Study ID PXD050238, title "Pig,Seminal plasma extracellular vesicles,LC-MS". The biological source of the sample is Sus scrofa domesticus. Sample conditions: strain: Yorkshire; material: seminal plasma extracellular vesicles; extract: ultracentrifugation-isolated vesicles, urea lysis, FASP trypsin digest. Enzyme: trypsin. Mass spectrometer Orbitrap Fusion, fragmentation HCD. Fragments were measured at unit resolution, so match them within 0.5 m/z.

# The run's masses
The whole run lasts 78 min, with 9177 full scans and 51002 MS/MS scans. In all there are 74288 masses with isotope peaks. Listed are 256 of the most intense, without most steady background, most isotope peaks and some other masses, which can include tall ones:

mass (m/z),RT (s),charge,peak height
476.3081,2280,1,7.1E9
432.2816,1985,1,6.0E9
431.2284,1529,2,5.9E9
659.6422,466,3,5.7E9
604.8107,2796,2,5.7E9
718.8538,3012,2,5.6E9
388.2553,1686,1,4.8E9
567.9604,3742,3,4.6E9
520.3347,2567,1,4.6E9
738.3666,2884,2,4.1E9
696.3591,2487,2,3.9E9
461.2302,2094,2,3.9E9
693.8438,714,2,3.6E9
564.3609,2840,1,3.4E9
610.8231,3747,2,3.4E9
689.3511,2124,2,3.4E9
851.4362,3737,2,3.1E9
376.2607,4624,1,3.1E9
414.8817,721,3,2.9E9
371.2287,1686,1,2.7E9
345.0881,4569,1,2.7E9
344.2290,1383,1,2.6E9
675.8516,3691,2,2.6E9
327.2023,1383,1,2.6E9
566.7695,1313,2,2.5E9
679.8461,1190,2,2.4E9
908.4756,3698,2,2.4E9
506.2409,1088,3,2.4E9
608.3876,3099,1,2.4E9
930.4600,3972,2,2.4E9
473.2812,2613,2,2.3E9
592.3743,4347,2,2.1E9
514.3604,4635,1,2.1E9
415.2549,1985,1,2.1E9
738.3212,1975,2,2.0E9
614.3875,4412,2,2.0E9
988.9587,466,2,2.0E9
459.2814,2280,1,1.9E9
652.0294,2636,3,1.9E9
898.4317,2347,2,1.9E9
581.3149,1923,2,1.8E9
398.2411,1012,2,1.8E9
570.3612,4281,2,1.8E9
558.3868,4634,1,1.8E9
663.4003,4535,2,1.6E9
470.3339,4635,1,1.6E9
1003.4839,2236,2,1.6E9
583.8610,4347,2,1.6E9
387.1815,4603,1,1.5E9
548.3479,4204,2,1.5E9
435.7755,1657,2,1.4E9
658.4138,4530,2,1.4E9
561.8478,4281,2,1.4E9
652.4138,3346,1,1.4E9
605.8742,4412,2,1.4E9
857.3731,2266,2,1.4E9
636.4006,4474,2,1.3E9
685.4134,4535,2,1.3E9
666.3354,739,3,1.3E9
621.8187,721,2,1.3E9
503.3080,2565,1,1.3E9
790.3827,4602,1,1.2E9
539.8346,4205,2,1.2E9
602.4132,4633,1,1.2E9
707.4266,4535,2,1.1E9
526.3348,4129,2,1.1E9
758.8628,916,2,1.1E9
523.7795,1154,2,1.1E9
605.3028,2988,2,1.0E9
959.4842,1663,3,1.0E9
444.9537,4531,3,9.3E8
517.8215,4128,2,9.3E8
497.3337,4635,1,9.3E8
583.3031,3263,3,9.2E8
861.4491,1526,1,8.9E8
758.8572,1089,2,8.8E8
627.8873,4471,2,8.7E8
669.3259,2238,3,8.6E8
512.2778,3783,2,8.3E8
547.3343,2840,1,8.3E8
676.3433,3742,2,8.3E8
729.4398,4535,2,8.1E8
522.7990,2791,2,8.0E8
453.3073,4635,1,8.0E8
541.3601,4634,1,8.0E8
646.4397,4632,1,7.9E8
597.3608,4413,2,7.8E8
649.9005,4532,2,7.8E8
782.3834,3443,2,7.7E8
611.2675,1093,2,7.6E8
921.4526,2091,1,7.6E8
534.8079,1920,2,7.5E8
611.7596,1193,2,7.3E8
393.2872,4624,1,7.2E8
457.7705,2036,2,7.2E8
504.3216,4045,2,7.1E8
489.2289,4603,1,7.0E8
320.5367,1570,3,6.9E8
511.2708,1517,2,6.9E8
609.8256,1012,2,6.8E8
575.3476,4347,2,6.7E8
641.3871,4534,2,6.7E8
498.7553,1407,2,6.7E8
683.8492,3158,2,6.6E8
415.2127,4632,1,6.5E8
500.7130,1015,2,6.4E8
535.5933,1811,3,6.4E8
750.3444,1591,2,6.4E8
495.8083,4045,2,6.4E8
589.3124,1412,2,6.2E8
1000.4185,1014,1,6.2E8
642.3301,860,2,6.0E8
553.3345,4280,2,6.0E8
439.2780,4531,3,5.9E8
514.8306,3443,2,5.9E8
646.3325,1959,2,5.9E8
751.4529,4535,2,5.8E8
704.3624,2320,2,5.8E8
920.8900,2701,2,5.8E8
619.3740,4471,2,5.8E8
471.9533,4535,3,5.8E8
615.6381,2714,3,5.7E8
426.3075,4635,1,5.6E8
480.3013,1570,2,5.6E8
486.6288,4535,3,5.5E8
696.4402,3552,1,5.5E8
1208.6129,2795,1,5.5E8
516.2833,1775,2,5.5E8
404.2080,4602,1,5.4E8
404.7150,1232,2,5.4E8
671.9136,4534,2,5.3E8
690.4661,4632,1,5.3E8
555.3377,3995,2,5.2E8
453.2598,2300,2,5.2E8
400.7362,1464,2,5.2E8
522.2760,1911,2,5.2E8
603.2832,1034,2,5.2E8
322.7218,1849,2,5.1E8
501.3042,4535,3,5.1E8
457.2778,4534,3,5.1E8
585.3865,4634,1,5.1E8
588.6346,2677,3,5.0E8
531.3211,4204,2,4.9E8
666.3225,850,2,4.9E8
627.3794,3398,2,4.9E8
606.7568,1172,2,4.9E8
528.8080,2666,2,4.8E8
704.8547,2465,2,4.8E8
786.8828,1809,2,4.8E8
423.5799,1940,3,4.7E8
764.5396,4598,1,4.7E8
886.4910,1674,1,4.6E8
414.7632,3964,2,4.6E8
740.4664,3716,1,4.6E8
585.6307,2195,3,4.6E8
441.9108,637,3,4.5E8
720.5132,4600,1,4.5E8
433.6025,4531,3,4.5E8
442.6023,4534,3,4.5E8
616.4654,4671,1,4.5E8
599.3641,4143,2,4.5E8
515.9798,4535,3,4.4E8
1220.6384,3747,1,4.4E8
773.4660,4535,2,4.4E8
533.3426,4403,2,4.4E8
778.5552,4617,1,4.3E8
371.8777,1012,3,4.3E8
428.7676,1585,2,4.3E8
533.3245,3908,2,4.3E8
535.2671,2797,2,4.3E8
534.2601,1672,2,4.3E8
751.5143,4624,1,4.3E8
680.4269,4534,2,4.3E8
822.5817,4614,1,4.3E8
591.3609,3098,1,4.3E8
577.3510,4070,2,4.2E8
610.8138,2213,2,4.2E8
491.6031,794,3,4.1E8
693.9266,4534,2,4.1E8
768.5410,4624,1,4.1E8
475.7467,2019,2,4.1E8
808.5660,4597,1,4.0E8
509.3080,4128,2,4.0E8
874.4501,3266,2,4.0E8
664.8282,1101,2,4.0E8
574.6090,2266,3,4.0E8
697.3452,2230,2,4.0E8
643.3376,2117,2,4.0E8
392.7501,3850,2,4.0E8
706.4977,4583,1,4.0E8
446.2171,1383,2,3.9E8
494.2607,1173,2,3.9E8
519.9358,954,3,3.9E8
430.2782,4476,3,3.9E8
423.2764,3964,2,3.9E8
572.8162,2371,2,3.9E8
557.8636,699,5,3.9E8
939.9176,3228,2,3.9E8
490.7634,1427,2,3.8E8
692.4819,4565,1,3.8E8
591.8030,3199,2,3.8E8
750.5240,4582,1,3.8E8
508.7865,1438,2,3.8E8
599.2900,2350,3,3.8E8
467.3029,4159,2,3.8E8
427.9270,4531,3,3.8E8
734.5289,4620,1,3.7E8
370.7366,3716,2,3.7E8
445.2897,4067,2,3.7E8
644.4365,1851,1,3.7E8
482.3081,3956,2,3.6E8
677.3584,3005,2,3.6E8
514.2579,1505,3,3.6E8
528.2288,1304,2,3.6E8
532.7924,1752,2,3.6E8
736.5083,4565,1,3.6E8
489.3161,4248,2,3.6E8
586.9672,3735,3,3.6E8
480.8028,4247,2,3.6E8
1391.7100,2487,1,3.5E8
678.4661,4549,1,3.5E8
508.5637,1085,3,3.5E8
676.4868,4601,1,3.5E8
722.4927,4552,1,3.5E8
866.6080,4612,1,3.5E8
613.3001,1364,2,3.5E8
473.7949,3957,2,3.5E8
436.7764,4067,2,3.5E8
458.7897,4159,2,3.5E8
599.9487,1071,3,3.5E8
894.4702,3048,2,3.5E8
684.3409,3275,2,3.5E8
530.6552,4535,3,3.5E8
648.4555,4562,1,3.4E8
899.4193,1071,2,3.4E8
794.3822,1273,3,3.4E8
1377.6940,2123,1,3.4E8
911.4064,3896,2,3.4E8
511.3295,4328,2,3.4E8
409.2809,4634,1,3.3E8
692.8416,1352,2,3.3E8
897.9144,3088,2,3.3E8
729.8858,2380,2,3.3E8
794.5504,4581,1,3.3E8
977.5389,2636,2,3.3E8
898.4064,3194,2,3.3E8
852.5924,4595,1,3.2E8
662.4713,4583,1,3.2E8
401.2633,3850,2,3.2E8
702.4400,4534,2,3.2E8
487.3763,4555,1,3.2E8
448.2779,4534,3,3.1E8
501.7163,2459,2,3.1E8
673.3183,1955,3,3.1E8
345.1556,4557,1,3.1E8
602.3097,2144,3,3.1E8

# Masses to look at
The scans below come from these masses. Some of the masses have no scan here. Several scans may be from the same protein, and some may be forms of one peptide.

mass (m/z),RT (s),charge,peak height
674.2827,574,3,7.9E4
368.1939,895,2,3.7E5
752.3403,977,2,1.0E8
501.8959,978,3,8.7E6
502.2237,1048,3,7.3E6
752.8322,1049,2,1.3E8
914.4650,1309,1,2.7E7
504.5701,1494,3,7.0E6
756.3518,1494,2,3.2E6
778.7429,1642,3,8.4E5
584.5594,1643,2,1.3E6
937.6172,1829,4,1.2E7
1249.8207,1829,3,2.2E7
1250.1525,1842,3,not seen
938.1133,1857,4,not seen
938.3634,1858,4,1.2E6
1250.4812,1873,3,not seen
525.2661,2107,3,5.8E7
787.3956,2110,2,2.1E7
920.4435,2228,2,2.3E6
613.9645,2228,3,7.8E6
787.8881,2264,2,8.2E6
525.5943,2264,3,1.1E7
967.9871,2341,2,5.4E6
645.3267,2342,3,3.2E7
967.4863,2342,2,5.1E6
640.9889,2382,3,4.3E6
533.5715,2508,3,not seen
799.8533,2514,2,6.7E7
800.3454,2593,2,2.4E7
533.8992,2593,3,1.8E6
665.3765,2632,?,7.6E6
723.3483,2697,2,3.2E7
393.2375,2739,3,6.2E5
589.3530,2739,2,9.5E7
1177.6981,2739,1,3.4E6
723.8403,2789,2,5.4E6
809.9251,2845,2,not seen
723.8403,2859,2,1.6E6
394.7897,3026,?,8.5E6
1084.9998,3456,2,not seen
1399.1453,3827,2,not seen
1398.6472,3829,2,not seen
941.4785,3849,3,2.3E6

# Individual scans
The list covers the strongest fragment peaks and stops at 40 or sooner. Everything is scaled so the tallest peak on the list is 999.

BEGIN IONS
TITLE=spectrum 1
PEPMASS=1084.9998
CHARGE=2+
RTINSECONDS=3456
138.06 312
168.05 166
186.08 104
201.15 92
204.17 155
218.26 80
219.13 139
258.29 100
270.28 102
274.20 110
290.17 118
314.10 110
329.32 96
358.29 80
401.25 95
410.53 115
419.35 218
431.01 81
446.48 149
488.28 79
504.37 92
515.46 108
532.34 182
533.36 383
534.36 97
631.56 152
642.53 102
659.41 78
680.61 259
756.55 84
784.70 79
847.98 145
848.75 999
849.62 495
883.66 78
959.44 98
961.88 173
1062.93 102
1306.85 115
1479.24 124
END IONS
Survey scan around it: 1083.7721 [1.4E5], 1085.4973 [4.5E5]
Candidate sequences:
  SMAELC(cam)GNDETLPAFSVEAK (confident)
Matched peaks: [(218.26, "y2"), (446.48, "y4"), (533.36, "y5"), (680.61, "y6"), (848.75, "y8"), (961.88, "y9"), (1062.93, "y10"), (1306.85, "y12"), (219.13, "b2"), (290.17, "b3"), (419.35, "b4"), (532.34, "b5"), (329.32, "y3-H2O"), (201.15, "b2-H2O"), (401.25, "b4-H2O"), (504.37, "a5"), (515.46, "y5-H2O or b5-NH3"), (534.36, "y5+i"), (849.62, "y8+i")]

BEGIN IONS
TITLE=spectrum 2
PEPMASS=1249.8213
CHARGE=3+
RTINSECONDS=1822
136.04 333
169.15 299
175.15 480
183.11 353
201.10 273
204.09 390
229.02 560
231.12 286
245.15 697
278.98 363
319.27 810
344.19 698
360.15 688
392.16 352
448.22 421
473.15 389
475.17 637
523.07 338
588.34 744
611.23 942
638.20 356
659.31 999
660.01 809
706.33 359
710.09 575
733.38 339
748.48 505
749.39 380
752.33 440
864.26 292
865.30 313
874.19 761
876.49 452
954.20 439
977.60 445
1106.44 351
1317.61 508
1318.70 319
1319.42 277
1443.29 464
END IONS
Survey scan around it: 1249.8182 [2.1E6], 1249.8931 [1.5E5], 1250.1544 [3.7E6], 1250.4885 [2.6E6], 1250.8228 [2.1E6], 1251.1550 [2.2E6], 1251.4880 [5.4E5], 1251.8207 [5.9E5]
Candidate sequences:
  LDDEDYLC(cam)EDGC(cam)QNNC(cam)PAC(cam)TPDQTQHYEGSR (confident)
Matched peaks: [(175.15, "y1"), (319.27, "y3"), (448.22, "y4"), (611.23, "y5"), (748.48, "y6"), (876.49, "y7"), (977.60, "y8"), (1317.61, "y11"), (659.31, "y11^2"), (710.09, "y12^2"), (874.19, "y15^2"), (954.20, "y16^2"), (229.02, "b2"), (344.19, "b3"), (473.15, "b4"), (588.34, "b5"), (864.26, "b7"), (201.10, "a2"), (136.04, "immonium Y"), (1318.70, "y11+i")]

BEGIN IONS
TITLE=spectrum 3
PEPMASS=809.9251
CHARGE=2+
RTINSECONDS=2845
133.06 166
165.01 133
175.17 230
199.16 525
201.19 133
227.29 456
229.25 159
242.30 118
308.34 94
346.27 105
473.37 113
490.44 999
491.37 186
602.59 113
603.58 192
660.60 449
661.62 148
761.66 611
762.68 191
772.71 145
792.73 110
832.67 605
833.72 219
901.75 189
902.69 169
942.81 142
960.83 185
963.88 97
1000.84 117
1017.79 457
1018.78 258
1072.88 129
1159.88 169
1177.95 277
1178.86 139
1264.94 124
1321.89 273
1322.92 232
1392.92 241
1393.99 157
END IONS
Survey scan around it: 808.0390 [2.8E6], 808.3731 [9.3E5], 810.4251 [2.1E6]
Candidate sequences:
  LLAGSC(cam)GQATGLPAFR (confident)
Matched peaks: [(490.44, "y4"), (603.58, "y5"), (660.60, "y6"), (761.66, "y7"), (832.67, "y8"), (960.83, "y9"), (1017.79, "y10"), (1177.95, "y11"), (1264.94, "y12"), (1321.89, "y13"), (1392.92, "y14"), (227.29, "b2"), (602.59, "b6"), (473.37, "y4-NH3"), (491.37, "y4+i"), (762.68, "y7+i"), (833.72, "y8+i"), (1018.78, "y10+i"), (1178.86, "y11+i"), (1322.92, "y13+i"), (1393.99, "y14+i")]

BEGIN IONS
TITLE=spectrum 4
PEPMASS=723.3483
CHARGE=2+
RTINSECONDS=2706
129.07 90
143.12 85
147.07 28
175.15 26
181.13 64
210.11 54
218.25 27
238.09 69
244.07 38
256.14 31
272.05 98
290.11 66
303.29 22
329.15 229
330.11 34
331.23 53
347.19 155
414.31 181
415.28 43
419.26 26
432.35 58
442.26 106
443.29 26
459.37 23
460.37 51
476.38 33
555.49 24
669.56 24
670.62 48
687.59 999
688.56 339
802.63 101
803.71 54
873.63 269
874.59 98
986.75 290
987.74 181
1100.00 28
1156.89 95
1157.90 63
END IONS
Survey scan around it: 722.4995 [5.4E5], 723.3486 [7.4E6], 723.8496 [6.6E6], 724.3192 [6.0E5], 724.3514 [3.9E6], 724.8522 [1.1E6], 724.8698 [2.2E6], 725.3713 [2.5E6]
Candidate sequences:
  EC(cam)GILADPNGPFR (confident)
Matched peaks: [(175.15, "y1"), (419.26, "y3"), (476.38, "y4"), (687.59, "y6"), (802.63, "y7"), (873.63, "y8"), (986.75, "y9"), (1156.89, "y11"), (290.11, "b2"), (347.19, "b3"), (460.37, "b4"), (459.37, "y4-NH3"), (669.56, "y6-H2O"), (670.62, "y6-NH3"), (272.05, "b2-H2O"), (329.15, "b3-H2O"), (442.26, "b4-H2O"), (555.49, "b5-H2O"), (432.35, "a4"), (443.29, "b4-H2O+i"), (688.56, "y6+i"), (803.71, "y7+i"), (874.59, "y8+i"), (987.74, "y9+i"), (1157.90, "y11+i")]

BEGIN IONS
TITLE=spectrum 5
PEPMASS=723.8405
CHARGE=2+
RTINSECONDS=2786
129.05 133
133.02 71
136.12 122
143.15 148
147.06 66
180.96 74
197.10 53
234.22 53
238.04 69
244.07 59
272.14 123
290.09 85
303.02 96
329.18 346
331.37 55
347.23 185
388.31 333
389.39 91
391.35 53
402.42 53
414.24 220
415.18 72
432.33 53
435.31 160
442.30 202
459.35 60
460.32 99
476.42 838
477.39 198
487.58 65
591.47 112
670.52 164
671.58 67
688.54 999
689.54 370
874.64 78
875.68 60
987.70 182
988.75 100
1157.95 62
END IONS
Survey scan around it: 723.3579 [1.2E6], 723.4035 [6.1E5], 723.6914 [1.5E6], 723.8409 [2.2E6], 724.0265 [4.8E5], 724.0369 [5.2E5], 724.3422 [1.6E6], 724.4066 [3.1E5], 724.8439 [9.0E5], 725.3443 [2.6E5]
Against scan 4, this peptide measures about 0.98 Da heavier. Recurring here: scan 4's b2, b3, b4 and y4.
Candidate sequences:
  EC(cam)GILADPN(deam)GPFR (probable)
Matched peaks: [(476.42, "y4"), (591.47, "y5"), (688.54, "y6"), (874.64, "y8"), (987.70, "y9"), (290.09, "b2"), (347.23, "b3"), (460.32, "b4"), (459.35, "y4-NH3"), (670.52, "y6-H2O"), (272.14, "b2-H2O"), (329.18, "b3-H2O"), (442.30, "b4-H2O"), (432.33, "a4"), (477.39, "y4+i"), (671.58, "y6-H2O+i"), (689.54, "y6+i"), (988.75, "y9+i")]

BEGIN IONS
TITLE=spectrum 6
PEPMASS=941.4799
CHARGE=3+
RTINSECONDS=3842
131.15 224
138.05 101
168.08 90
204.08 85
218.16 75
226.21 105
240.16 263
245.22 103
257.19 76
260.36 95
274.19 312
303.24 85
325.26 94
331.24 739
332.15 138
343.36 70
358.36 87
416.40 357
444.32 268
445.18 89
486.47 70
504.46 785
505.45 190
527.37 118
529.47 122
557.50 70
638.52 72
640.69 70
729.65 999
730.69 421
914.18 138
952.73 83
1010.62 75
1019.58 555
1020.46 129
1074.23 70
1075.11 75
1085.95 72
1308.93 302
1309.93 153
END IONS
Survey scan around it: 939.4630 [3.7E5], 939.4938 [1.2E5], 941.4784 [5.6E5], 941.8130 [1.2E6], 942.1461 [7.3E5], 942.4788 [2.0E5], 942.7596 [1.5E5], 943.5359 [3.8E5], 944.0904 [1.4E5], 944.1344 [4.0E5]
Candidate sequences:
  LC(cam)GILTQPNGPFAAC(cam)HGALDPQPFLK (probable)
Matched peaks: [(260.36, "y2"), (504.46, "y4"), (729.65, "y6"), (274.19, "b2"), (331.24, "b3"), (444.32, "b4"), (557.50, "b5"), (486.47, "y4-H2O"), (1074.23, "y20-H2O^2"), (257.19, "b2-NH3"), (303.24, "a3"), (529.47, "a5"), (445.18, "b4+i"), (505.45, "y4+i"), (730.69, "y6+i")]

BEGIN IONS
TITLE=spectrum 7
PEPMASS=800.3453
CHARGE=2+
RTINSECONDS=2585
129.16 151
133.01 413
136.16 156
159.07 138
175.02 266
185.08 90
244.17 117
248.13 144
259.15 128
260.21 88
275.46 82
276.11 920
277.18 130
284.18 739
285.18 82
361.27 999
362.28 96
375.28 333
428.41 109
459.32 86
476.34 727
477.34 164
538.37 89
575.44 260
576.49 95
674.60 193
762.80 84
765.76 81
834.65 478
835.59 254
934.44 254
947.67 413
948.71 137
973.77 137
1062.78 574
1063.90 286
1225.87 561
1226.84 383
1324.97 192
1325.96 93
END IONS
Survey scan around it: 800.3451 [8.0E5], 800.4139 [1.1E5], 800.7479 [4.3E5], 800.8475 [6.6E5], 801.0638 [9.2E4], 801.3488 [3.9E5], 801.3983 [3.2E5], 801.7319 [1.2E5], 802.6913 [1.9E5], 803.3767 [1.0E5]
Candidate sequences:
  DC(cam)VYDLC(cam)VVN(deam)GER (confident)
Matched peaks: [(175.02, "y1"), (361.27, "y3"), (476.34, "y4"), (575.44, "y5"), (674.60, "y6"), (834.65, "y7"), (947.67, "y8"), (1062.78, "y9"), (1225.87, "y10"), (1324.97, "y11"), (276.11, "b2"), (375.28, "b3"), (538.37, "b4"), (459.32, "y4-NH3"), (248.13, "a2"), (136.16, "immonium Y"), (362.28, "y3+i"), (477.34, "y4+i"), (576.49, "y5+i"), (835.59, "y7+i"), (948.71, "y8+i"), (1063.90, "y9+i"), (1226.84, "y10+i"), (1325.96, "y11+i")]

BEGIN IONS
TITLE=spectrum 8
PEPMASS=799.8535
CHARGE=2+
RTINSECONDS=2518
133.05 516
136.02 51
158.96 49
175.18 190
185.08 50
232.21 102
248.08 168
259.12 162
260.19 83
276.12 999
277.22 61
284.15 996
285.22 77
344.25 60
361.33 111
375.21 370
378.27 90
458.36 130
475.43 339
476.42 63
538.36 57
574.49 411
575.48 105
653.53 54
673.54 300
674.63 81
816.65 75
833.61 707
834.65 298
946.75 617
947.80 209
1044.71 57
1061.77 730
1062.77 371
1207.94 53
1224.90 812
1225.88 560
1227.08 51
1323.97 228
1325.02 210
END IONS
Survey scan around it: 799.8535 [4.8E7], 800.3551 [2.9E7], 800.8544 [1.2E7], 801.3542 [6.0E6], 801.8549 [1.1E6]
Against scan 7, the neutral mass is about 0.98 Da lighter. The peaks in common include that scan's b2, b3, b4, y1 and y3.
Candidate sequences:
  DC(cam)VYDLC(cam)VVNGER (confident)
Matched peaks: [(175.18, "y1"), (361.33, "y3"), (475.43, "y4"), (574.49, "y5"), (673.54, "y6"), (833.61, "y7"), (946.75, "y8"), (1061.77, "y9"), (1224.90, "y10"), (1323.97, "y11"), (276.12, "b2"), (375.21, "b3"), (538.36, "b4"), (653.53, "b5"), (344.25, "y3-NH3"), (458.36, "y4-NH3"), (816.65, "y7-NH3"), (1044.71, "y9-NH3"), (248.08, "a2"), (136.02, "immonium Y"), (476.42, "y4+i"), (575.48, "y5+i"), (674.63, "y6+i"), (834.65, "y7+i"), (947.80, "y8+i"), (1062.77, "y9+i"), (1225.88, "y10+i"), (1325.02, "y11+i")]

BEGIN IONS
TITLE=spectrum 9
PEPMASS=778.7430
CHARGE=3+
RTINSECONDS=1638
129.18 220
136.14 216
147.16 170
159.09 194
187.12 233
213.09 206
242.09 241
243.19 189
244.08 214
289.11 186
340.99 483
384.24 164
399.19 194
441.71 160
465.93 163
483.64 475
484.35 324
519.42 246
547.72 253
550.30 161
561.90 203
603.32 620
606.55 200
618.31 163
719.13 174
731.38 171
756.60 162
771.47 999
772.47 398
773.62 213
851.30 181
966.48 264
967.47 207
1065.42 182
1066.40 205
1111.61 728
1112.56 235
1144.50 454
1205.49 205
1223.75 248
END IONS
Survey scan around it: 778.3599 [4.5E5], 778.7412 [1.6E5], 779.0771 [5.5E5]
Candidate sequences:
  DKRPLSGPDVGTPDQPAGLASGAK (probable)
Matched peaks: [(147.16, "y1"), (603.32, "y7"), (771.47, "y9"), (1111.61, "y12"), (244.08, "b2"), (966.48, "b9"), (483.64, "b9^2"), (561.90, "b11^2"), (1223.75, "b12"), (772.47, "y9+i"), (967.47, "b9+i"), (1112.56, "y12+i")]

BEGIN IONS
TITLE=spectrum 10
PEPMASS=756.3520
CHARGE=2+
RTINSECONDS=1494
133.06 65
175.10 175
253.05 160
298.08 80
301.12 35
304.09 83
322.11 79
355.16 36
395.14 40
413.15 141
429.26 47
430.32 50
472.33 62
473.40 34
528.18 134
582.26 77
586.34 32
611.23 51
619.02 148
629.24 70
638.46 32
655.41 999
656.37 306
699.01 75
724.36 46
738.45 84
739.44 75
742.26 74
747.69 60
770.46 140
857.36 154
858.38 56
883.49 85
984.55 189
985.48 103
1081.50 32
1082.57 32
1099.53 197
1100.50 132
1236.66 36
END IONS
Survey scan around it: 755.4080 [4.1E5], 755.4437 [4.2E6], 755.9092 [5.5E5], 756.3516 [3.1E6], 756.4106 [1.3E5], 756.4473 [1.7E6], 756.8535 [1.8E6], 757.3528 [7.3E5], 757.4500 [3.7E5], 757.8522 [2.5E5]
Candidate sequences:
  DC(cam)HN(deam)TLDPQGVVR (confident)
Matched peaks: [(175.10, "y1"), (430.32, "y4"), (655.41, "y6"), (770.46, "y7"), (883.49, "y8"), (984.55, "y9"), (1099.53, "y10"), (1236.66, "y11"), (619.02, "y11^2"), (699.01, "y12^2"), (413.15, "b3"), (528.18, "b4"), (629.24, "b5"), (742.26, "b6"), (857.36, "b7"), (429.26, "b7^2"), (638.46, "y6-NH3"), (1081.50, "y10-H2O"), (395.14, "b3-H2O"), (611.23, "b5-H2O"), (724.36, "b6-H2O"), (656.37, "y6+i"), (858.38, "b7+i"), (985.48, "y9+i"), (1100.50, "y10+i")]

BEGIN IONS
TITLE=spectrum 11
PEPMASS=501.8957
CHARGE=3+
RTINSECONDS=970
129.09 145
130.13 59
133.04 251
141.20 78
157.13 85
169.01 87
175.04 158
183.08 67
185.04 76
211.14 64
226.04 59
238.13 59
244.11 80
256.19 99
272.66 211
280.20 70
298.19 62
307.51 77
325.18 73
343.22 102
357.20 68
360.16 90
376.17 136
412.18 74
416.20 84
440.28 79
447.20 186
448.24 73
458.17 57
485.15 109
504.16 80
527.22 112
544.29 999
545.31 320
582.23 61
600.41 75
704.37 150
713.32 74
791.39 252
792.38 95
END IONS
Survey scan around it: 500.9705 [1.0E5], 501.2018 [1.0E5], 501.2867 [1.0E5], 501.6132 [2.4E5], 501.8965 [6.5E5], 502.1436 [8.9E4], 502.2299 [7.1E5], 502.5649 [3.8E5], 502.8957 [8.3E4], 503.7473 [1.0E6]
Candidate sequences:
  SPASC(cam)PLSC(cam)PANSR (confident)
Matched peaks: [(175.04, "y1"), (376.17, "y3"), (447.20, "y4"), (544.29, "y5"), (272.66, "y5^2"), (704.37, "y6"), (791.39, "y7"), (185.04, "b2"), (256.19, "b3"), (343.22, "b4"), (600.41, "b6"), (713.32, "b7"), (357.20, "b7^2"), (244.11, "y2-H2O"), (527.22, "y5-NH3"), (238.13, "b3-H2O"), (325.18, "b4-H2O"), (485.15, "b5-H2O"), (582.23, "b6-H2O"), (157.13, "a2 or y1-H2O"), (448.24, "y4+i"), (545.31, "y5+i"), (792.38, "y7+i")]

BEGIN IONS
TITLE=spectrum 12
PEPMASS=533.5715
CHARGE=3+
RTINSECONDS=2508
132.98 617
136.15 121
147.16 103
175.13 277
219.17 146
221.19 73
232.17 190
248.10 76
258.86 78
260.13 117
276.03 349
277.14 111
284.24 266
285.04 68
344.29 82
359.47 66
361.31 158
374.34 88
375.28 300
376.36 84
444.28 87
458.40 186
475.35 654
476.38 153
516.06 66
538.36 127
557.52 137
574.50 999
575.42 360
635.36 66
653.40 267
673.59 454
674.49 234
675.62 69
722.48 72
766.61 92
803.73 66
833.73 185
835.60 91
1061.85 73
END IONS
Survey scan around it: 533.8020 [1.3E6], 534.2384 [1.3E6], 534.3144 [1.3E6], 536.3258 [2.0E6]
Same neutral mass as scan 8, in a different charge state and at about the same time. The peaks in common include scan 8's b4, b5, y1, y3, y4, y5, y6 and y9.
Candidate sequences:
  DC(cam)VYDLC(cam)VVNGER (confident)
Matched peaks: [(175.13, "y1"), (361.31, "y3"), (475.35, "y4"), (574.50, "y5"), (673.59, "y6"), (1061.85, "y9"), (276.03, "b2"), (375.28, "b3"), (538.36, "b4"), (653.40, "b5"), (766.61, "b6"), (344.29, "y3-NH3"), (458.40, "y4-NH3"), (635.36, "b5-H2O"), (248.10, "a2"), (136.15, "immonium Y"), (376.36, "b3+i"), (476.38, "y4+i"), (575.42, "y5+i"), (674.49, "y6+i")]

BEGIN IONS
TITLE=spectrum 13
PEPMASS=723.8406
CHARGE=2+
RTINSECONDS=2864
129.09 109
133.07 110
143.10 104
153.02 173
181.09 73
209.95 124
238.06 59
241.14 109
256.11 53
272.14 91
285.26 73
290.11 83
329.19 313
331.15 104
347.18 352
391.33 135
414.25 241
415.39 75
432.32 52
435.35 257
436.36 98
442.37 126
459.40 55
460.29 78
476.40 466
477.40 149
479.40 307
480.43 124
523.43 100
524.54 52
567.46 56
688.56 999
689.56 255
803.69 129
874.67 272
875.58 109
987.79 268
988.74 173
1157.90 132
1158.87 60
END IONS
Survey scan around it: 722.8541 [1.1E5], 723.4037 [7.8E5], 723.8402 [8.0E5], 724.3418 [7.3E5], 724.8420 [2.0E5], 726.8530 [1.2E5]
The same precursor as scan 5. Recurring here: scan 5's b2, b3, b4, y4, y6, y8 and y9.
Candidate sequences:
  EC(cam)GILADPN(deam)GPFR (confident)
Matched peaks: [(476.40, "y4"), (688.56, "y6"), (803.69, "y7"), (874.67, "y8"), (987.79, "y9"), (1157.90, "y11"), (290.11, "b2"), (347.18, "b3"), (460.29, "b4"), (459.40, "y4-NH3"), (272.14, "b2-H2O"), (329.19, "b3-H2O"), (442.37, "b4-H2O"), (432.32, "a4"), (477.40, "y4+i"), (689.56, "y6+i"), (875.58, "y8+i"), (988.74, "y9+i"), (1158.87, "y11+i")]

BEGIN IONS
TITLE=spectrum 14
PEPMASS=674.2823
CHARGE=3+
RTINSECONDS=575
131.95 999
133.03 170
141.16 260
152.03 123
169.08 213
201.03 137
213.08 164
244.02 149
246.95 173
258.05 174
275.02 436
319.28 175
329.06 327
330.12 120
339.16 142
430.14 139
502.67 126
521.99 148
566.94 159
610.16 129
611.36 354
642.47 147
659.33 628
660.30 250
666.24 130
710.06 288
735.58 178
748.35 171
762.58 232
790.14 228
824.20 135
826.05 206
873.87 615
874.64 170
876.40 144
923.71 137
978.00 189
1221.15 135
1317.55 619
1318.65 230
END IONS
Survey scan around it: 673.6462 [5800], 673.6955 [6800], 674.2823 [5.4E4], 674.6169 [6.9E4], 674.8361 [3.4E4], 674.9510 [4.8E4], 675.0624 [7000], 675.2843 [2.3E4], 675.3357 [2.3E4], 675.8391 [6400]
Compared with scan 2, the neutral mass is about 1726.62 Da lighter. The peaks in common include scan 2's y3, y5, y6, y7, y11, y11^2, y12^2 and y15^2.
Candidate sequences:
  NC(cam)PAC(cam)TPDQTQHYEGSR (confident)
Matched peaks: [(131.95, "y2^2"), (319.28, "y3"), (611.36, "y5"), (748.35, "y6"), (876.40, "y7"), (1317.55, "y11"), (659.33, "y11^2"), (710.06, "y12^2"), (790.14, "y13^2"), (873.87, "y15^2"), (275.02, "b2"), (923.71, "b16^2"), (244.02, "y2-H2O"), (430.14, "y4-H2O"), (258.05, "b2-NH3"), (246.95, "a2"), (1318.65, "y11+i")]

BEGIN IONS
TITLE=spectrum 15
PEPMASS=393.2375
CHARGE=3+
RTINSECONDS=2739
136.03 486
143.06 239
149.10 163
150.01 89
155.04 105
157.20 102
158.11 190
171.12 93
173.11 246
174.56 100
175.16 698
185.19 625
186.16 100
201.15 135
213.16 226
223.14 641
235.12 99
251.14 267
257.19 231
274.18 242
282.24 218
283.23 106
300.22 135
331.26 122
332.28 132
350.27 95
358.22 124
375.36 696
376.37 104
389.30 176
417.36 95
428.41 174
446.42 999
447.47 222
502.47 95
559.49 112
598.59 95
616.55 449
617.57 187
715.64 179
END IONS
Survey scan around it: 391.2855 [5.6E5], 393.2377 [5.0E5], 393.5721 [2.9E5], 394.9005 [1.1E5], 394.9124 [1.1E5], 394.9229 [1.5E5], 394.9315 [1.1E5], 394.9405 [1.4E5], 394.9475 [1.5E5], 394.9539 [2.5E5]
Candidate sequences:
  LVSYVGLATVR (confident)
Matched peaks: [(175.16, "y1"), (274.18, "y2"), (375.36, "y3"), (446.42, "y4"), (559.49, "y5"), (616.55, "y6"), (715.64, "y7"), (213.16, "b2"), (300.22, "b3"), (502.47, "b10^2"), (157.20, "y1-H2O"), (257.19, "y2-NH3"), (428.41, "y4-H2O"), (185.19, "a2"), (136.03, "immonium Y"), (376.37, "y3+i"), (447.47, "y4+i"), (617.57, "y6+i")]

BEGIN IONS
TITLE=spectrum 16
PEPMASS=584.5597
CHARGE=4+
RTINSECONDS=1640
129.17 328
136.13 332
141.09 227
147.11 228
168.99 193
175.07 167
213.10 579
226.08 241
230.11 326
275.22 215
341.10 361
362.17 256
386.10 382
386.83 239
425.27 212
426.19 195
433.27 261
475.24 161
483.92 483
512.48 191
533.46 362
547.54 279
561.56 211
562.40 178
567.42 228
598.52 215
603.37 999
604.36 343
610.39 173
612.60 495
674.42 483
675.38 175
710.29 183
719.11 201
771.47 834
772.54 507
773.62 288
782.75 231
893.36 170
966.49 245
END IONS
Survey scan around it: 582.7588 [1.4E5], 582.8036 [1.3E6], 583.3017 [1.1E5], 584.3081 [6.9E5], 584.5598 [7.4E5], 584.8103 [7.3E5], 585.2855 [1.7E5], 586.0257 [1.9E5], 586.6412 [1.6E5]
Candidate sequences:
  DKRPLSGPDVGTPDQPAGLASGAK via the M+1 peak (confident)
Matched peaks: [(147.11, "y1"), (275.22, "y3"), (362.17, "y4"), (433.27, "y5"), (603.37, "y7"), (674.42, "y8"), (771.47, "y9"), (610.39, "b5"), (966.49, "b9"), (483.92, "b9^2"), (533.46, "b10^2"), (612.60, "b12^2"), (129.17, "y1-H2O"), (547.54, "y12-H2O^2"), (226.08, "b2-H2O"), (604.36, "y7+i"), (675.38, "y8+i"), (772.54, "y9+i")]

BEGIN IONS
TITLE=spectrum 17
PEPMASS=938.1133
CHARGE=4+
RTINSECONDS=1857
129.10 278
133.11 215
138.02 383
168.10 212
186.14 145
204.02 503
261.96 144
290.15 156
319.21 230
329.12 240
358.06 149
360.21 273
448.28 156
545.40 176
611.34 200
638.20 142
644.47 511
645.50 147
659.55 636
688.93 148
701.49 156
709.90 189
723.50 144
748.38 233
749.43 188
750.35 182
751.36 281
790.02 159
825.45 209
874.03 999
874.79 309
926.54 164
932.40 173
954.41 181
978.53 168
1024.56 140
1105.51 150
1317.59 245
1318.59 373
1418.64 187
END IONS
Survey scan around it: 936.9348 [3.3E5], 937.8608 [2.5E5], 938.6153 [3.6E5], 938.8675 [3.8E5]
Candidate sequences:
  LDDEDYLC(cam)EDGC(cam)Q(deam)NNC(cam)PAC(cam)TPDQTQHYEGSR via the M+1 peak (likely)
  LDDEDYLC(cam)EDGC(cam)QNNC(cam)PAC(cam)TPDQ(deam)TQHYEGSR via the M+1 peak (unlikely)
Matched peaks (top candidate): [(319.21, "y3"), (448.28, "y4"), (611.34, "y5"), (748.38, "y6"), (1105.51, "y9"), (1317.59, "y11"), (659.55, "y11^2"), (1418.64, "y12"), (709.90, "y12^2"), (790.02, "y13^2"), (825.45, "y14^2"), (874.03, "y15^2"), (751.36, "b6"), (1024.56, "b8")]

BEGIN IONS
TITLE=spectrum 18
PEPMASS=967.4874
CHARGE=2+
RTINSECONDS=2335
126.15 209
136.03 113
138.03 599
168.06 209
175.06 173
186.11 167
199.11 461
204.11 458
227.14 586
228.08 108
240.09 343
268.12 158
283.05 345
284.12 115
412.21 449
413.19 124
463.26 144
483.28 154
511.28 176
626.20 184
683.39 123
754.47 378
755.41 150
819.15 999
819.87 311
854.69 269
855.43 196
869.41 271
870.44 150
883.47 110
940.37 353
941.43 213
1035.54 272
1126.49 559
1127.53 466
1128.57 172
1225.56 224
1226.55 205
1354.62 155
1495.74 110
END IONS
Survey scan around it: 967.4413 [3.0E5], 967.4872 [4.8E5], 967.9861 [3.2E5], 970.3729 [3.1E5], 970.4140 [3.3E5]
Candidate sequences:
  LLAPGQEVWADKYC(cam)QR (confident)
Matched peaks: [(175.06, "y1"), (463.26, "y3"), (626.20, "y4"), (754.47, "y5"), (869.41, "y6"), (940.37, "y7"), (1126.49, "y8"), (1225.56, "y9"), (1354.62, "y10"), (819.15, "y13^2"), (854.69, "y14^2"), (227.14, "b2"), (199.11, "a2"), (136.03, "immonium Y"), (755.41, "y5+i"), (870.44, "y6+i"), (941.43, "y7+i"), (1127.53, "y8+i"), (1226.55, "y9+i")]

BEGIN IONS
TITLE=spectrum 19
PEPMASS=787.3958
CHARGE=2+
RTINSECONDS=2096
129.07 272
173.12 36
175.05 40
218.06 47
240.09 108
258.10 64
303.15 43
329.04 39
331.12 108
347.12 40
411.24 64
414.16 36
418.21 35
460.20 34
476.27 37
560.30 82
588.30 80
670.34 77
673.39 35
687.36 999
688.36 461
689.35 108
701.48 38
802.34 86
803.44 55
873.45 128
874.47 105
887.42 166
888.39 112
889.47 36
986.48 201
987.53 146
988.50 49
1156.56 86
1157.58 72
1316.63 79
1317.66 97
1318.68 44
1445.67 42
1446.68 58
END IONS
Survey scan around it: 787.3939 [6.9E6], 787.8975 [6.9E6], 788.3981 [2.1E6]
Against scan 4, the neutral mass is about 128.10 Da heavier. The peaks in common include scan 4's y1, y4, y6, y7, y8, y9 and y11. Moved by the same mass: scan 4's b2 to 418.21 (b3 here), b4 to 588.30 (b5 here).
Candidate sequences:
  KEC(cam)GILADPNGPFR (confident)
Matched peaks: [(175.05, "y1"), (476.27, "y4"), (687.36, "y6"), (802.34, "y7"), (873.45, "y8"), (986.48, "y9"), (1156.56, "y11"), (1316.63, "y12"), (1445.67, "y13"), (258.10, "b2"), (418.21, "b3"), (588.30, "b5"), (701.48, "b6"), (887.42, "b8"), (670.34, "y6-NH3"), (240.09, "b2-H2O"), (560.30, "a5"), (673.39, "a6"), (688.36, "y6+i"), (803.44, "y7+i"), (888.39, "b8+i"), (987.53, "y9+i"), (1157.58, "y11+i")]

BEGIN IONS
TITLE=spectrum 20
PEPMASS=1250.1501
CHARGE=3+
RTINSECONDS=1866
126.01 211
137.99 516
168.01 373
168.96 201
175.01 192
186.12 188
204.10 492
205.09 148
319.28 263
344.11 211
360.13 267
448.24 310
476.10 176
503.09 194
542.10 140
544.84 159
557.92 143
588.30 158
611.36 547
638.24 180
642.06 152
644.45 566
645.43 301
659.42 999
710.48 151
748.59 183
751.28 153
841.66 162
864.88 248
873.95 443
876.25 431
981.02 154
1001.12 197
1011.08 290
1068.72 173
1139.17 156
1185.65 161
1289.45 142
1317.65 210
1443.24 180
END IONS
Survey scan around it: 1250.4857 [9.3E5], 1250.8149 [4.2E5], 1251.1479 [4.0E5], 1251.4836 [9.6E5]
Against scan 2, this peptide measures about 0.99 Da heavier. Shared peaks include scan 2's y3, y4, y5, y6, y7, y11, y11^2 and y15^2.
Candidate sequences:
  LDDEDYLC(cam)EDGC(cam)QN(deam)NC(cam)PAC(cam)TPDQTQHYEGSR (likely)
  LDDEDYLC(cam)EDGC(cam)QNN(deam)C(cam)PAC(cam)TPDQTQHYEGSR (unlikely)
Matched peaks (top candidate): [(175.01, "y1"), (319.28, "y3"), (448.24, "y4"), (611.36, "y5"), (748.59, "y6"), (876.25, "y7"), (1317.65, "y11"), (659.42, "y11^2"), (873.95, "y15^2"), (1011.08, "y17^2"), (1068.72, "y18^2"), (1443.24, "y24^2"), (344.11, "b3"), (588.30, "b5"), (751.28, "b6"), (1289.45, "y22-H2O^2"), (864.88, "y15-H2O^2 or b14^2")]

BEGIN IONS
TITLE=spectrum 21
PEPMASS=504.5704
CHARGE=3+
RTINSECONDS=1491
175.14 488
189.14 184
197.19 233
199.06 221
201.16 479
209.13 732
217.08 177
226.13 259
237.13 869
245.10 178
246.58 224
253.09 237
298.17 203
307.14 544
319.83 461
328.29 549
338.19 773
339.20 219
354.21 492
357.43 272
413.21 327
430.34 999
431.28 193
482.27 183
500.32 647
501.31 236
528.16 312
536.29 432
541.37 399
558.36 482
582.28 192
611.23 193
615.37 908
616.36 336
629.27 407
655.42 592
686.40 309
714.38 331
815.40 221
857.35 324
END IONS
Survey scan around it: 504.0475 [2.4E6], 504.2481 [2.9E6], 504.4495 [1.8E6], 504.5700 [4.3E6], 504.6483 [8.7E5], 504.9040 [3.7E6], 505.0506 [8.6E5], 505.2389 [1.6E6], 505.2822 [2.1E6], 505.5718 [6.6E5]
Same neutral mass as scan 10, at another charge and at about the same time. Recurring here: scan 10's b4, b5, b7, y1, y4 and y6.
Candidate sequences:
  DC(cam)HN(deam)TLDPQGVVR (probable)
Matched peaks: [(175.14, "y1"), (430.34, "y4"), (558.36, "y5"), (655.42, "y6"), (328.29, "y6^2"), (528.16, "b4"), (629.27, "b5"), (857.35, "b7"), (413.21, "b3 or y11^3"), (431.28, "y4+i")]

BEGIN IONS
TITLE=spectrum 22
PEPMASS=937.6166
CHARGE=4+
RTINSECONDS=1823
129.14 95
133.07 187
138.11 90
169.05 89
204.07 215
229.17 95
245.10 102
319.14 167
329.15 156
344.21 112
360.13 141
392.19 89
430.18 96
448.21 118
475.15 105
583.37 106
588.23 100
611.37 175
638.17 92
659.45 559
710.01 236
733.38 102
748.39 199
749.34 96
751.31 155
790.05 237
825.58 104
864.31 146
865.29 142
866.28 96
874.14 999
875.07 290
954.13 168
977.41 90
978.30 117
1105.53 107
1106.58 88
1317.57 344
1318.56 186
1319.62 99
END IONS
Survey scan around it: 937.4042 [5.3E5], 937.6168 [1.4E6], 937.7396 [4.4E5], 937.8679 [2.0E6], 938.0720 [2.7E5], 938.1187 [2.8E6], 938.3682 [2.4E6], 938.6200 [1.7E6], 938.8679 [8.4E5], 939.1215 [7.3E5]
The same neutral mass as scan 2, in a different charge state and at about the same time. The peaks in common include that scan's y5, y6, y8, y11, y11^2, y12^2, y15^2 and y16^2.
Candidate sequences:
  LDDEDYLC(cam)EDGC(cam)QNNC(cam)PAC(cam)TPDQTQHYEGSR (confident)
Matched peaks: [(319.14, "y3"), (448.21, "y4"), (611.37, "y5"), (748.39, "y6"), (977.41, "y8"), (1105.53, "y9"), (1317.57, "y11"), (659.45, "y11^2"), (710.01, "y12^2"), (790.05, "y13^2"), (825.58, "y14^2"), (874.14, "y15^2"), (954.13, "y16^2"), (229.17, "b2"), (344.21, "b3"), (588.23, "b5"), (751.31, "b6"), (864.31, "b7"), (245.10, "y2-NH3"), (733.38, "b6-H2O"), (749.34, "y6+i"), (1106.58, "y9+i"), (1318.56, "y11+i")]

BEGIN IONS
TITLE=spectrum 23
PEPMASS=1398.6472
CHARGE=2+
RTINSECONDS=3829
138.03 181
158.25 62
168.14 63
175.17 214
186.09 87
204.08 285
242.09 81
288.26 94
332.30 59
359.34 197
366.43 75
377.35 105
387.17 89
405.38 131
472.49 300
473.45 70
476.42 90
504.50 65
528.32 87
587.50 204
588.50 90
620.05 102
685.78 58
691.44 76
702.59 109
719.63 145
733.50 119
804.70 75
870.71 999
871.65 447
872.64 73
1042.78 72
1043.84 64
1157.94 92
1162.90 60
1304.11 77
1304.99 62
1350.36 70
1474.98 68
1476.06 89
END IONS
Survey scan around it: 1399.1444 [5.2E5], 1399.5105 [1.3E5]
Candidate sequences:
  VPGSYSGALC(cam)GLC(cam)GNFNGDPADDLALR (confident)
Matched peaks: [(175.17, "y1"), (288.26, "y2"), (359.34, "y3"), (472.49, "y4"), (587.50, "y5"), (702.59, "y6"), (870.71, "y8"), (1042.78, "y10"), (1474.98, "y14"), (504.50, "b5"), (719.63, "b8"), (1162.90, "b12"), (158.25, "y1-NH3"), (476.42, "a5"), (691.44, "a8"), (804.70, "a9"), (473.45, "y4+i"), (588.50, "y5+i"), (871.65, "y8+i")]

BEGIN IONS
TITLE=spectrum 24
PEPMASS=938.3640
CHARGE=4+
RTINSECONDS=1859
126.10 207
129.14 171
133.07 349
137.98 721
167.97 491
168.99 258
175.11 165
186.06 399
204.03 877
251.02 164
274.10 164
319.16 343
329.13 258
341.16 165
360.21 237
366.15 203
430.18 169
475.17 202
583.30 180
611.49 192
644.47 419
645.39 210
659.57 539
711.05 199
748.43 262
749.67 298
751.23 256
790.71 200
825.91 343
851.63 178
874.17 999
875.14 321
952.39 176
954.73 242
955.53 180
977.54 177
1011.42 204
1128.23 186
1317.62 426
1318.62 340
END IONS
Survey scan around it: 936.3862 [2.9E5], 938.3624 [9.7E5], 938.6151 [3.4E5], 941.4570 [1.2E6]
Candidate sequences:
  LDDEDYLC(cam)EDGC(cam)QNNC(cam)PAC(cam)TPDQ(deam)TQHYEGSR via the M+2 peak (possible)
  LDDEDYLC(cam)EDGC(cam)QNN(deam)C(cam)PAC(cam)TPDQTQHYEGSR via the M+2 peak (unlikely)
  LDDEDYLC(cam)EDGC(cam)QNNC(cam)PAC(cam)TPDQTQ(deam)HYEGSR via the M+2 peak (unlikely)
Matched peaks (top candidate): [(175.11, "y1"), (319.16, "y3"), (748.43, "y6"), (977.54, "y8"), (790.71, "y13^2"), (825.91, "y14^2"), (874.17, "y15^2"), (583.30, "y15^3"), (954.73, "y16^2"), (1011.42, "y17^2"), (751.23, "b6"), (430.18, "y4-H2O"), (611.49, "y5 or y10^2")]

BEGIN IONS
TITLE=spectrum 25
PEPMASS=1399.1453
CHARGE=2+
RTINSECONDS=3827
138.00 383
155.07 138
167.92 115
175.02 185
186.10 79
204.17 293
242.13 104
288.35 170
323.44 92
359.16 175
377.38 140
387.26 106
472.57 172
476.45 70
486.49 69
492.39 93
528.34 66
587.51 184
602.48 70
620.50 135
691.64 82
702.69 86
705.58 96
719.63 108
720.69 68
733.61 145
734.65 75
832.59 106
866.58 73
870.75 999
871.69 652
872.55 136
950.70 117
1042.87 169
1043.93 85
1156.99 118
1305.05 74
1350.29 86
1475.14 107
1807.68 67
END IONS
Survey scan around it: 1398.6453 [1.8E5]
Candidate sequences:
  VPGSYSGALC(cam)GLC(cam)GNFNGDPADDLALR via the M+1 peak (probable)
Matched peaks: [(288.35, "y2"), (472.57, "y4"), (587.51, "y5"), (702.69, "y6"), (870.75, "y8"), (1042.87, "y10"), (1156.99, "y11"), (1475.14, "y14"), (719.63, "b8"), (832.59, "b9"), (323.44, "b4-H2O"), (486.49, "b5-H2O"), (1305.05, "b13-H2O"), (476.45, "a5"), (620.50, "a7"), (691.64, "a8"), (871.69, "y8+i"), (1043.93, "y10+i")]

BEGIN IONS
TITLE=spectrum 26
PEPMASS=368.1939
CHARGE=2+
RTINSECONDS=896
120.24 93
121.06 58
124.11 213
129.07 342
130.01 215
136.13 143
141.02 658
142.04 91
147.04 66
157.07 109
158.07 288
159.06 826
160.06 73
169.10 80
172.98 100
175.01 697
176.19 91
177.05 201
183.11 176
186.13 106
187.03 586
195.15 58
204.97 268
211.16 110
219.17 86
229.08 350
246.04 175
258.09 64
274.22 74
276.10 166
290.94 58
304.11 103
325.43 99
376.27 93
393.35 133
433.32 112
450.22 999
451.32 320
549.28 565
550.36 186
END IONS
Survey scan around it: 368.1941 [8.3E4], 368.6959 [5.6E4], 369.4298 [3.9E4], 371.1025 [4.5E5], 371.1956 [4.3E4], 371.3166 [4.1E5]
Candidate sequences:
  GEVGFAR (confident)
Matched peaks: [(175.01, "y1"), (246.04, "y2"), (450.22, "y4"), (549.28, "y5"), (187.03, "b2"), (157.07, "y1-H2O"), (158.07, "y1-NH3"), (229.08, "y2-NH3"), (169.10, "b2-H2O"), (159.06, "a2"), (258.09, "a3"), (451.32, "y4+i"), (550.36, "y5+i")]

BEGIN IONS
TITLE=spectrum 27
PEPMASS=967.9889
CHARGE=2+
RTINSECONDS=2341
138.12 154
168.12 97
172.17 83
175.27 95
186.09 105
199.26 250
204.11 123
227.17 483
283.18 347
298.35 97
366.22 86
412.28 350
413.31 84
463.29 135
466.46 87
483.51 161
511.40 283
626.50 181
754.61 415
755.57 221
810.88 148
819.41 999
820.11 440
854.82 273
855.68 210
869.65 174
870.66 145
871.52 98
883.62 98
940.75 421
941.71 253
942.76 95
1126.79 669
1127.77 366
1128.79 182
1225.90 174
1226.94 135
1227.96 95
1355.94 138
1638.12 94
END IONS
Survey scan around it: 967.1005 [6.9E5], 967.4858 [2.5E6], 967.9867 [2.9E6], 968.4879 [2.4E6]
Candidate sequences:
  LLAPGQEVWADKYC(cam)QR via the M+1 peak (probable)
Matched peaks: [(175.27, "y1"), (463.29, "y3"), (626.50, "y4"), (754.61, "y5"), (869.65, "y6"), (940.75, "y7"), (1126.79, "y8"), (1225.90, "y9"), (854.82, "y14^2"), (227.17, "b2"), (298.35, "b3"), (199.26, "a2"), (755.57, "y5+i"), (941.71, "y7+i"), (1127.77, "y8+i"), (1226.94, "y9+i")]

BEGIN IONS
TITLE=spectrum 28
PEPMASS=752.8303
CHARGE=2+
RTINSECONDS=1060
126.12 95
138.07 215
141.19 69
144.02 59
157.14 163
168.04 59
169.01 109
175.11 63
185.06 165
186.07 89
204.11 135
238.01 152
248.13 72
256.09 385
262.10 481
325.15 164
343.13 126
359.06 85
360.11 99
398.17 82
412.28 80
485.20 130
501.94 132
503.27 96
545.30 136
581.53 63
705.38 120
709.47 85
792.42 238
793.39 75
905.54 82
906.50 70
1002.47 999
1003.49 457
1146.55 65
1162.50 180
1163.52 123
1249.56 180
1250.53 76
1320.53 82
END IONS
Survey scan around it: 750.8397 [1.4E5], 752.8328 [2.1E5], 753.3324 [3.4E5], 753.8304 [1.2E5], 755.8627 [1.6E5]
Compared with scan 11, the neutral mass is about 0.98 Da heavier. The peaks in common include scan 11's b2, b3, b4 and y1.
Candidate sequences:
  SPASC(cam)PLSC(cam)PAN(deam)SR (confident)
Matched peaks: [(175.11, "y1"), (262.10, "y2"), (545.30, "y5"), (705.38, "y6"), (792.42, "y7"), (905.54, "y8"), (1002.47, "y9"), (501.94, "y9^2"), (1162.50, "y10"), (1249.56, "y11"), (1320.53, "y12"), (709.47, "y13^2"), (185.06, "b2"), (256.09, "b3"), (343.13, "b4"), (503.27, "b5"), (360.11, "y3-NH3"), (168.04, "b2-NH3"), (238.01, "b3-H2O"), (325.15, "b4-H2O"), (485.20, "b5-H2O"), (157.14, "a2 or y1-H2O"), (793.39, "y7+i"), (1003.49, "y9+i"), (1163.52, "y10+i"), (1250.53, "y11+i")]

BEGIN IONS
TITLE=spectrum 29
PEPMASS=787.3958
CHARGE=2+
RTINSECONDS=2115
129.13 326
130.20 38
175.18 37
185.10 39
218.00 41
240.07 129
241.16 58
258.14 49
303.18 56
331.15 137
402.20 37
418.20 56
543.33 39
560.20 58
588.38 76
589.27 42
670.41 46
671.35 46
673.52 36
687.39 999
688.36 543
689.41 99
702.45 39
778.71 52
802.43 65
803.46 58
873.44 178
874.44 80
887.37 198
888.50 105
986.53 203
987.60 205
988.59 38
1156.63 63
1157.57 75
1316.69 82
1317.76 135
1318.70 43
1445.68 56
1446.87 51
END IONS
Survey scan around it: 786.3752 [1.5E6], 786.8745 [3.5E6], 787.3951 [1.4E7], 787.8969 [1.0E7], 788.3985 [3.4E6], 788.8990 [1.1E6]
The same precursor as scan 19 and at about the same time. Shared peaks include that scan's y1, y6, y7, y8, y9, y11, y12 and y13.
Candidate sequences:
  KEC(cam)GILADPNGPFR (confident)
Matched peaks: [(175.18, "y1"), (687.39, "y6"), (802.43, "y7"), (873.44, "y8"), (986.53, "y9"), (1156.63, "y11"), (1316.69, "y12"), (1445.68, "y13"), (258.14, "b2"), (418.20, "b3"), (588.38, "b5"), (887.37, "b8"), (402.20, "y3-NH3"), (670.41, "y6-NH3"), (240.07, "b2-H2O"), (560.20, "a5"), (673.52, "a6"), (688.36, "y6+i"), (874.44, "y8+i"), (888.50, "b8+i"), (1446.87, "y13+i")]

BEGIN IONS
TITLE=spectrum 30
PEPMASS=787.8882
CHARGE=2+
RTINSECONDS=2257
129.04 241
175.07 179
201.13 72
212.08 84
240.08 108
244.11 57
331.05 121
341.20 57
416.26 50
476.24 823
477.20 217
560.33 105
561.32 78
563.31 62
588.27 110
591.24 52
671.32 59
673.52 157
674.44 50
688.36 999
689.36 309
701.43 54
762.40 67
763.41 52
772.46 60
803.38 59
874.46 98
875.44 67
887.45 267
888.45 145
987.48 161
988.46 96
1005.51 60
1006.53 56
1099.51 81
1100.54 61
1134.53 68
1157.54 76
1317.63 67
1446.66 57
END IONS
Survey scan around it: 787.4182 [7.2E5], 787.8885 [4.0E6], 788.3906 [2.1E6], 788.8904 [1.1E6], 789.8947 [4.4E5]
Relative to scan 19, the neutral mass is about 0.98 Da heavier. The peaks in common include that scan's b5, b6, b8, y1 and y4.
Candidate sequences:
  KEC(cam)GILADPN(deam)GPFR (confident)
Matched peaks: [(175.07, "y1"), (476.24, "y4"), (591.24, "y5"), (688.36, "y6"), (803.38, "y7"), (874.46, "y8"), (987.48, "y9"), (1157.54, "y11"), (1317.63, "y12"), (1446.66, "y13"), (588.27, "b5"), (701.43, "b6"), (772.46, "b7"), (887.45, "b8"), (1099.51, "b10"), (671.32, "y6-NH3"), (240.08, "b2-H2O"), (560.33, "a5"), (477.20, "y4+i"), (689.36, "y6+i"), (875.44, "y8+i"), (888.45, "b8+i"), (988.46, "y9+i")]

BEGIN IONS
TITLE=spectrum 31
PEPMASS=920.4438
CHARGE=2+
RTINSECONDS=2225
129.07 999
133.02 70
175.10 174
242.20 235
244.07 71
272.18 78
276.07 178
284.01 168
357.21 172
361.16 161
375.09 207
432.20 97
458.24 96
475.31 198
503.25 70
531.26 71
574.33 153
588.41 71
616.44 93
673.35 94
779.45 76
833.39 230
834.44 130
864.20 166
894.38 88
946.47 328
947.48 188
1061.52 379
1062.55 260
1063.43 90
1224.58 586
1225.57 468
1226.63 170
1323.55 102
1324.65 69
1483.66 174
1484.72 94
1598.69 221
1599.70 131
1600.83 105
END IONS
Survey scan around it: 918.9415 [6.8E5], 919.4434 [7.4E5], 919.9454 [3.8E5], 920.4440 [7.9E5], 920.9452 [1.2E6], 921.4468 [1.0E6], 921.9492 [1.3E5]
Relative to scan 12, the neutral mass is about 241.18 Da heavier. Shared peaks include scan 12's y1, y3, y4, y5, y6 and y9. Shifted by that mass: that scan's b3 to 616.44 (b5 here), b4 to 779.45 (b6 here), b5 to 894.38 (b7 here).
Candidate sequences:
  LKDC(cam)VYDLC(cam)VVNGER (confident)
Matched peaks: [(175.10, "y1"), (361.16, "y3"), (475.31, "y4"), (574.33, "y5"), (673.35, "y6"), (833.39, "y7"), (946.47, "y8"), (1061.52, "y9"), (531.26, "y9^2"), (1224.58, "y10"), (1323.55, "y11"), (1483.66, "y12"), (1598.69, "y13"), (864.20, "y14^2"), (242.20, "b2"), (357.21, "b3"), (616.44, "b5"), (779.45, "b6"), (894.38, "b7"), (458.24, "y4-NH3"), (588.41, "a5"), (834.44, "y7+i"), (947.48, "y8+i"), (1062.55, "y9+i"), (1225.57, "y10+i"), (1324.65, "y11+i"), (1484.72, "y12+i"), (1599.70, "y13+i")]

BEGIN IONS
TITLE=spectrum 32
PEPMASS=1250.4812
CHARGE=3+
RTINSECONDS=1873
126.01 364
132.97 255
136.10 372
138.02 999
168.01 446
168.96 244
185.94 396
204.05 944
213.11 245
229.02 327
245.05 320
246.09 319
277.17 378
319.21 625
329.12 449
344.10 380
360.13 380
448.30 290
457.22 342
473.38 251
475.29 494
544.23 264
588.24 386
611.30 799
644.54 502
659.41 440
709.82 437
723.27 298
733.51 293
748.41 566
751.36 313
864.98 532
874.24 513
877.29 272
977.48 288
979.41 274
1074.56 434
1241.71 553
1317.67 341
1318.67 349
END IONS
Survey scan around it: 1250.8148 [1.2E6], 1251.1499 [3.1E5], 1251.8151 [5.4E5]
Candidate sequences:
  LDDEDYLC(cam)EDGC(cam)QN(deam)NC(cam)PAC(cam)TPDQTQHYEGSR via the M+1 peak (likely)
  LDDEDYLC(cam)EDGC(cam)QN(deam)N(deam)C(cam)PAC(cam)TPDQTQHYEGSR (unlikely)
  LDDEDYLC(cam)EDGC(cam)QNNC(cam)PAC(cam)TPDQ(deam)TQHYEGSR via the M+1 peak (unlikely)
Matched peaks (top candidate): [(319.21, "y3"), (448.30, "y4"), (611.30, "y5"), (748.41, "y6"), (977.48, "y8"), (1317.67, "y11"), (659.41, "y11^2"), (709.82, "y12^2"), (874.24, "y15^2"), (229.02, "b2"), (344.10, "b3"), (473.38, "b4"), (588.24, "b5"), (751.36, "b6"), (544.23, "y9-H2O^2"), (723.27, "a6"), (136.10, "immonium Y"), (1318.67, "y11+i")]

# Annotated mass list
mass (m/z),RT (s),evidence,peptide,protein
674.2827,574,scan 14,NC(cam)PAC(cam)TPDQTQHYEGSR,FCGBP
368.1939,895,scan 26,GEVGFAR,FCGBP
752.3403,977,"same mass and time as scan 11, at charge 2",SPASC(cam)PLSC(cam)PANSR,FCGBP
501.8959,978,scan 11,SPASC(cam)PLSC(cam)PANSR,FCGBP
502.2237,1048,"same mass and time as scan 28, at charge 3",SPASC(cam)PLSC(cam)PAN(deam)SR,FCGBP
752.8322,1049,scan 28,SPASC(cam)PLSC(cam)PAN(deam)SR,FCGBP
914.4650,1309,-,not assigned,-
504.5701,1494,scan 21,DC(cam)HN(deam)TLDPQGVVR,FCGBP
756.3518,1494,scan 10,DC(cam)HN(deam)TLDPQGVVR,FCGBP
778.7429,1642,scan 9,DKRPLSGPDVGTPDQPAGLASGAK,non-specific serine/threonine protein kinase (A0A4X1SXD8)
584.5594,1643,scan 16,DKRPLSGPDVGTPDQPAGLASGAK via the M+1 peak,non-specific serine/threonine protein kinase (A0A4X1SXD8)
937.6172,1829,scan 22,LDDEDYLC(cam)EDGC(cam)QNNC(cam)PAC(cam)TPDQTQHYEGSR,FCGBP
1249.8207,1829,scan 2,LDDEDYLC(cam)EDGC(cam)QNNC(cam)PAC(cam)TPDQTQHYEGSR,FCGBP
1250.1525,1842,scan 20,LDDEDYLC(cam)EDGC(cam)QN(deam)NC(cam)PAC(cam)TPDQTQHYEGSR (site uncertain),FCGBP
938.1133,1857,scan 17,LDDEDYLC(cam)EDGC(cam)Q(deam)NNC(cam)PAC(cam)TPDQTQHYEGSR via the M+1 peak (uncertain),FCGBP
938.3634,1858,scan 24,LDDEDYLC(cam)EDGC(cam)QNNC(cam)PAC(cam)TPDQ(deam)TQHYEGSR via the M+2 peak (uncertain),FCGBP
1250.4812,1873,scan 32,LDDEDYLC(cam)EDGC(cam)QN(deam)NC(cam)PAC(cam)TPDQTQHYEGSR via the M+1 peak (modification uncertain),FCGBP
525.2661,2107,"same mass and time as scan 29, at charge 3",KEC(cam)GILADPNGPFR,FCGBP
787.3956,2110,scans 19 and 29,KEC(cam)GILADPNGPFR,FCGBP
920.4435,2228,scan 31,LKDC(cam)VYDLC(cam)VVNGER,FCGBP
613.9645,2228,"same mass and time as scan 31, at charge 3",LKDC(cam)VYDLC(cam)VVNGER,FCGBP
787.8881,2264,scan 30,KEC(cam)GILADPN(deam)GPFR,FCGBP
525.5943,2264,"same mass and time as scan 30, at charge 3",KEC(cam)GILADPN(deam)GPFR,FCGBP
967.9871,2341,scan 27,LLAPGQEVWADKYC(cam)QR via the M+1 peak,FCGBP
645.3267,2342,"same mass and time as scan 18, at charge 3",LLAPGQEVWADKYC(cam)QR,FCGBP
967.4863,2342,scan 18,LLAPGQEVWADKYC(cam)QR,FCGBP
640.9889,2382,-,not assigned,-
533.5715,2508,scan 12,DC(cam)VYDLC(cam)VVNGER,FCGBP
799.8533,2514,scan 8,DC(cam)VYDLC(cam)VVNGER,FCGBP
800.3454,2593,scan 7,DC(cam)VYDLC(cam)VVN(deam)GER,FCGBP
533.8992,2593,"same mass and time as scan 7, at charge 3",DC(cam)VYDLC(cam)VVN(deam)GER,FCGBP
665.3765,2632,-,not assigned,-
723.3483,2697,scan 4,EC(cam)GILADPNGPFR,FCGBP
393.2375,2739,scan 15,LVSYVGLATVR,FCGBP
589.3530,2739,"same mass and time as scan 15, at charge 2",LVSYVGLATVR,FCGBP
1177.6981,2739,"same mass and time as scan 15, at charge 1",LVSYVGLATVR,FCGBP
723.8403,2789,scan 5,EC(cam)GILADPN(deam)GPFR,FCGBP
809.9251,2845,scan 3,LLAGSC(cam)GQATGLPAFR,FCGBP
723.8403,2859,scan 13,EC(cam)GILADPN(deam)GPFR,FCGBP
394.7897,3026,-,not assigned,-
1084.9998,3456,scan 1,SMAELC(cam)GNDETLPAFSVEAK,FCGBP
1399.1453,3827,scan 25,VPGSYSGALC(cam)GLC(cam)GNFNGDPADDLALR via the M+1 peak,FCGBP
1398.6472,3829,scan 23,VPGSYSGALC(cam)GLC(cam)GNFNGDPADDLALR,FCGBP
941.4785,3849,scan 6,LC(cam)GILTQPNGPFAAC(cam)HGALDPQPFLK,FCGBP

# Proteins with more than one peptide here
- Scans 1, 2, 3, 4, 5, 6, 7, 8, 10, 11, 12, 13, 14, 15, 17, 18, 19, 20, 21, 22, 23, 24, 25, 26, 27, 28, 29, 30, 31 and 32: 15 peptides of Fc gamma binding protein (FCGBP, A0A8D1ZJ65). These scans cover residues 54-73, 81-91, 102-108, 199-268, 294-307, 364-379, 446-461, 548-574 and 620-646 of its 2559 residues.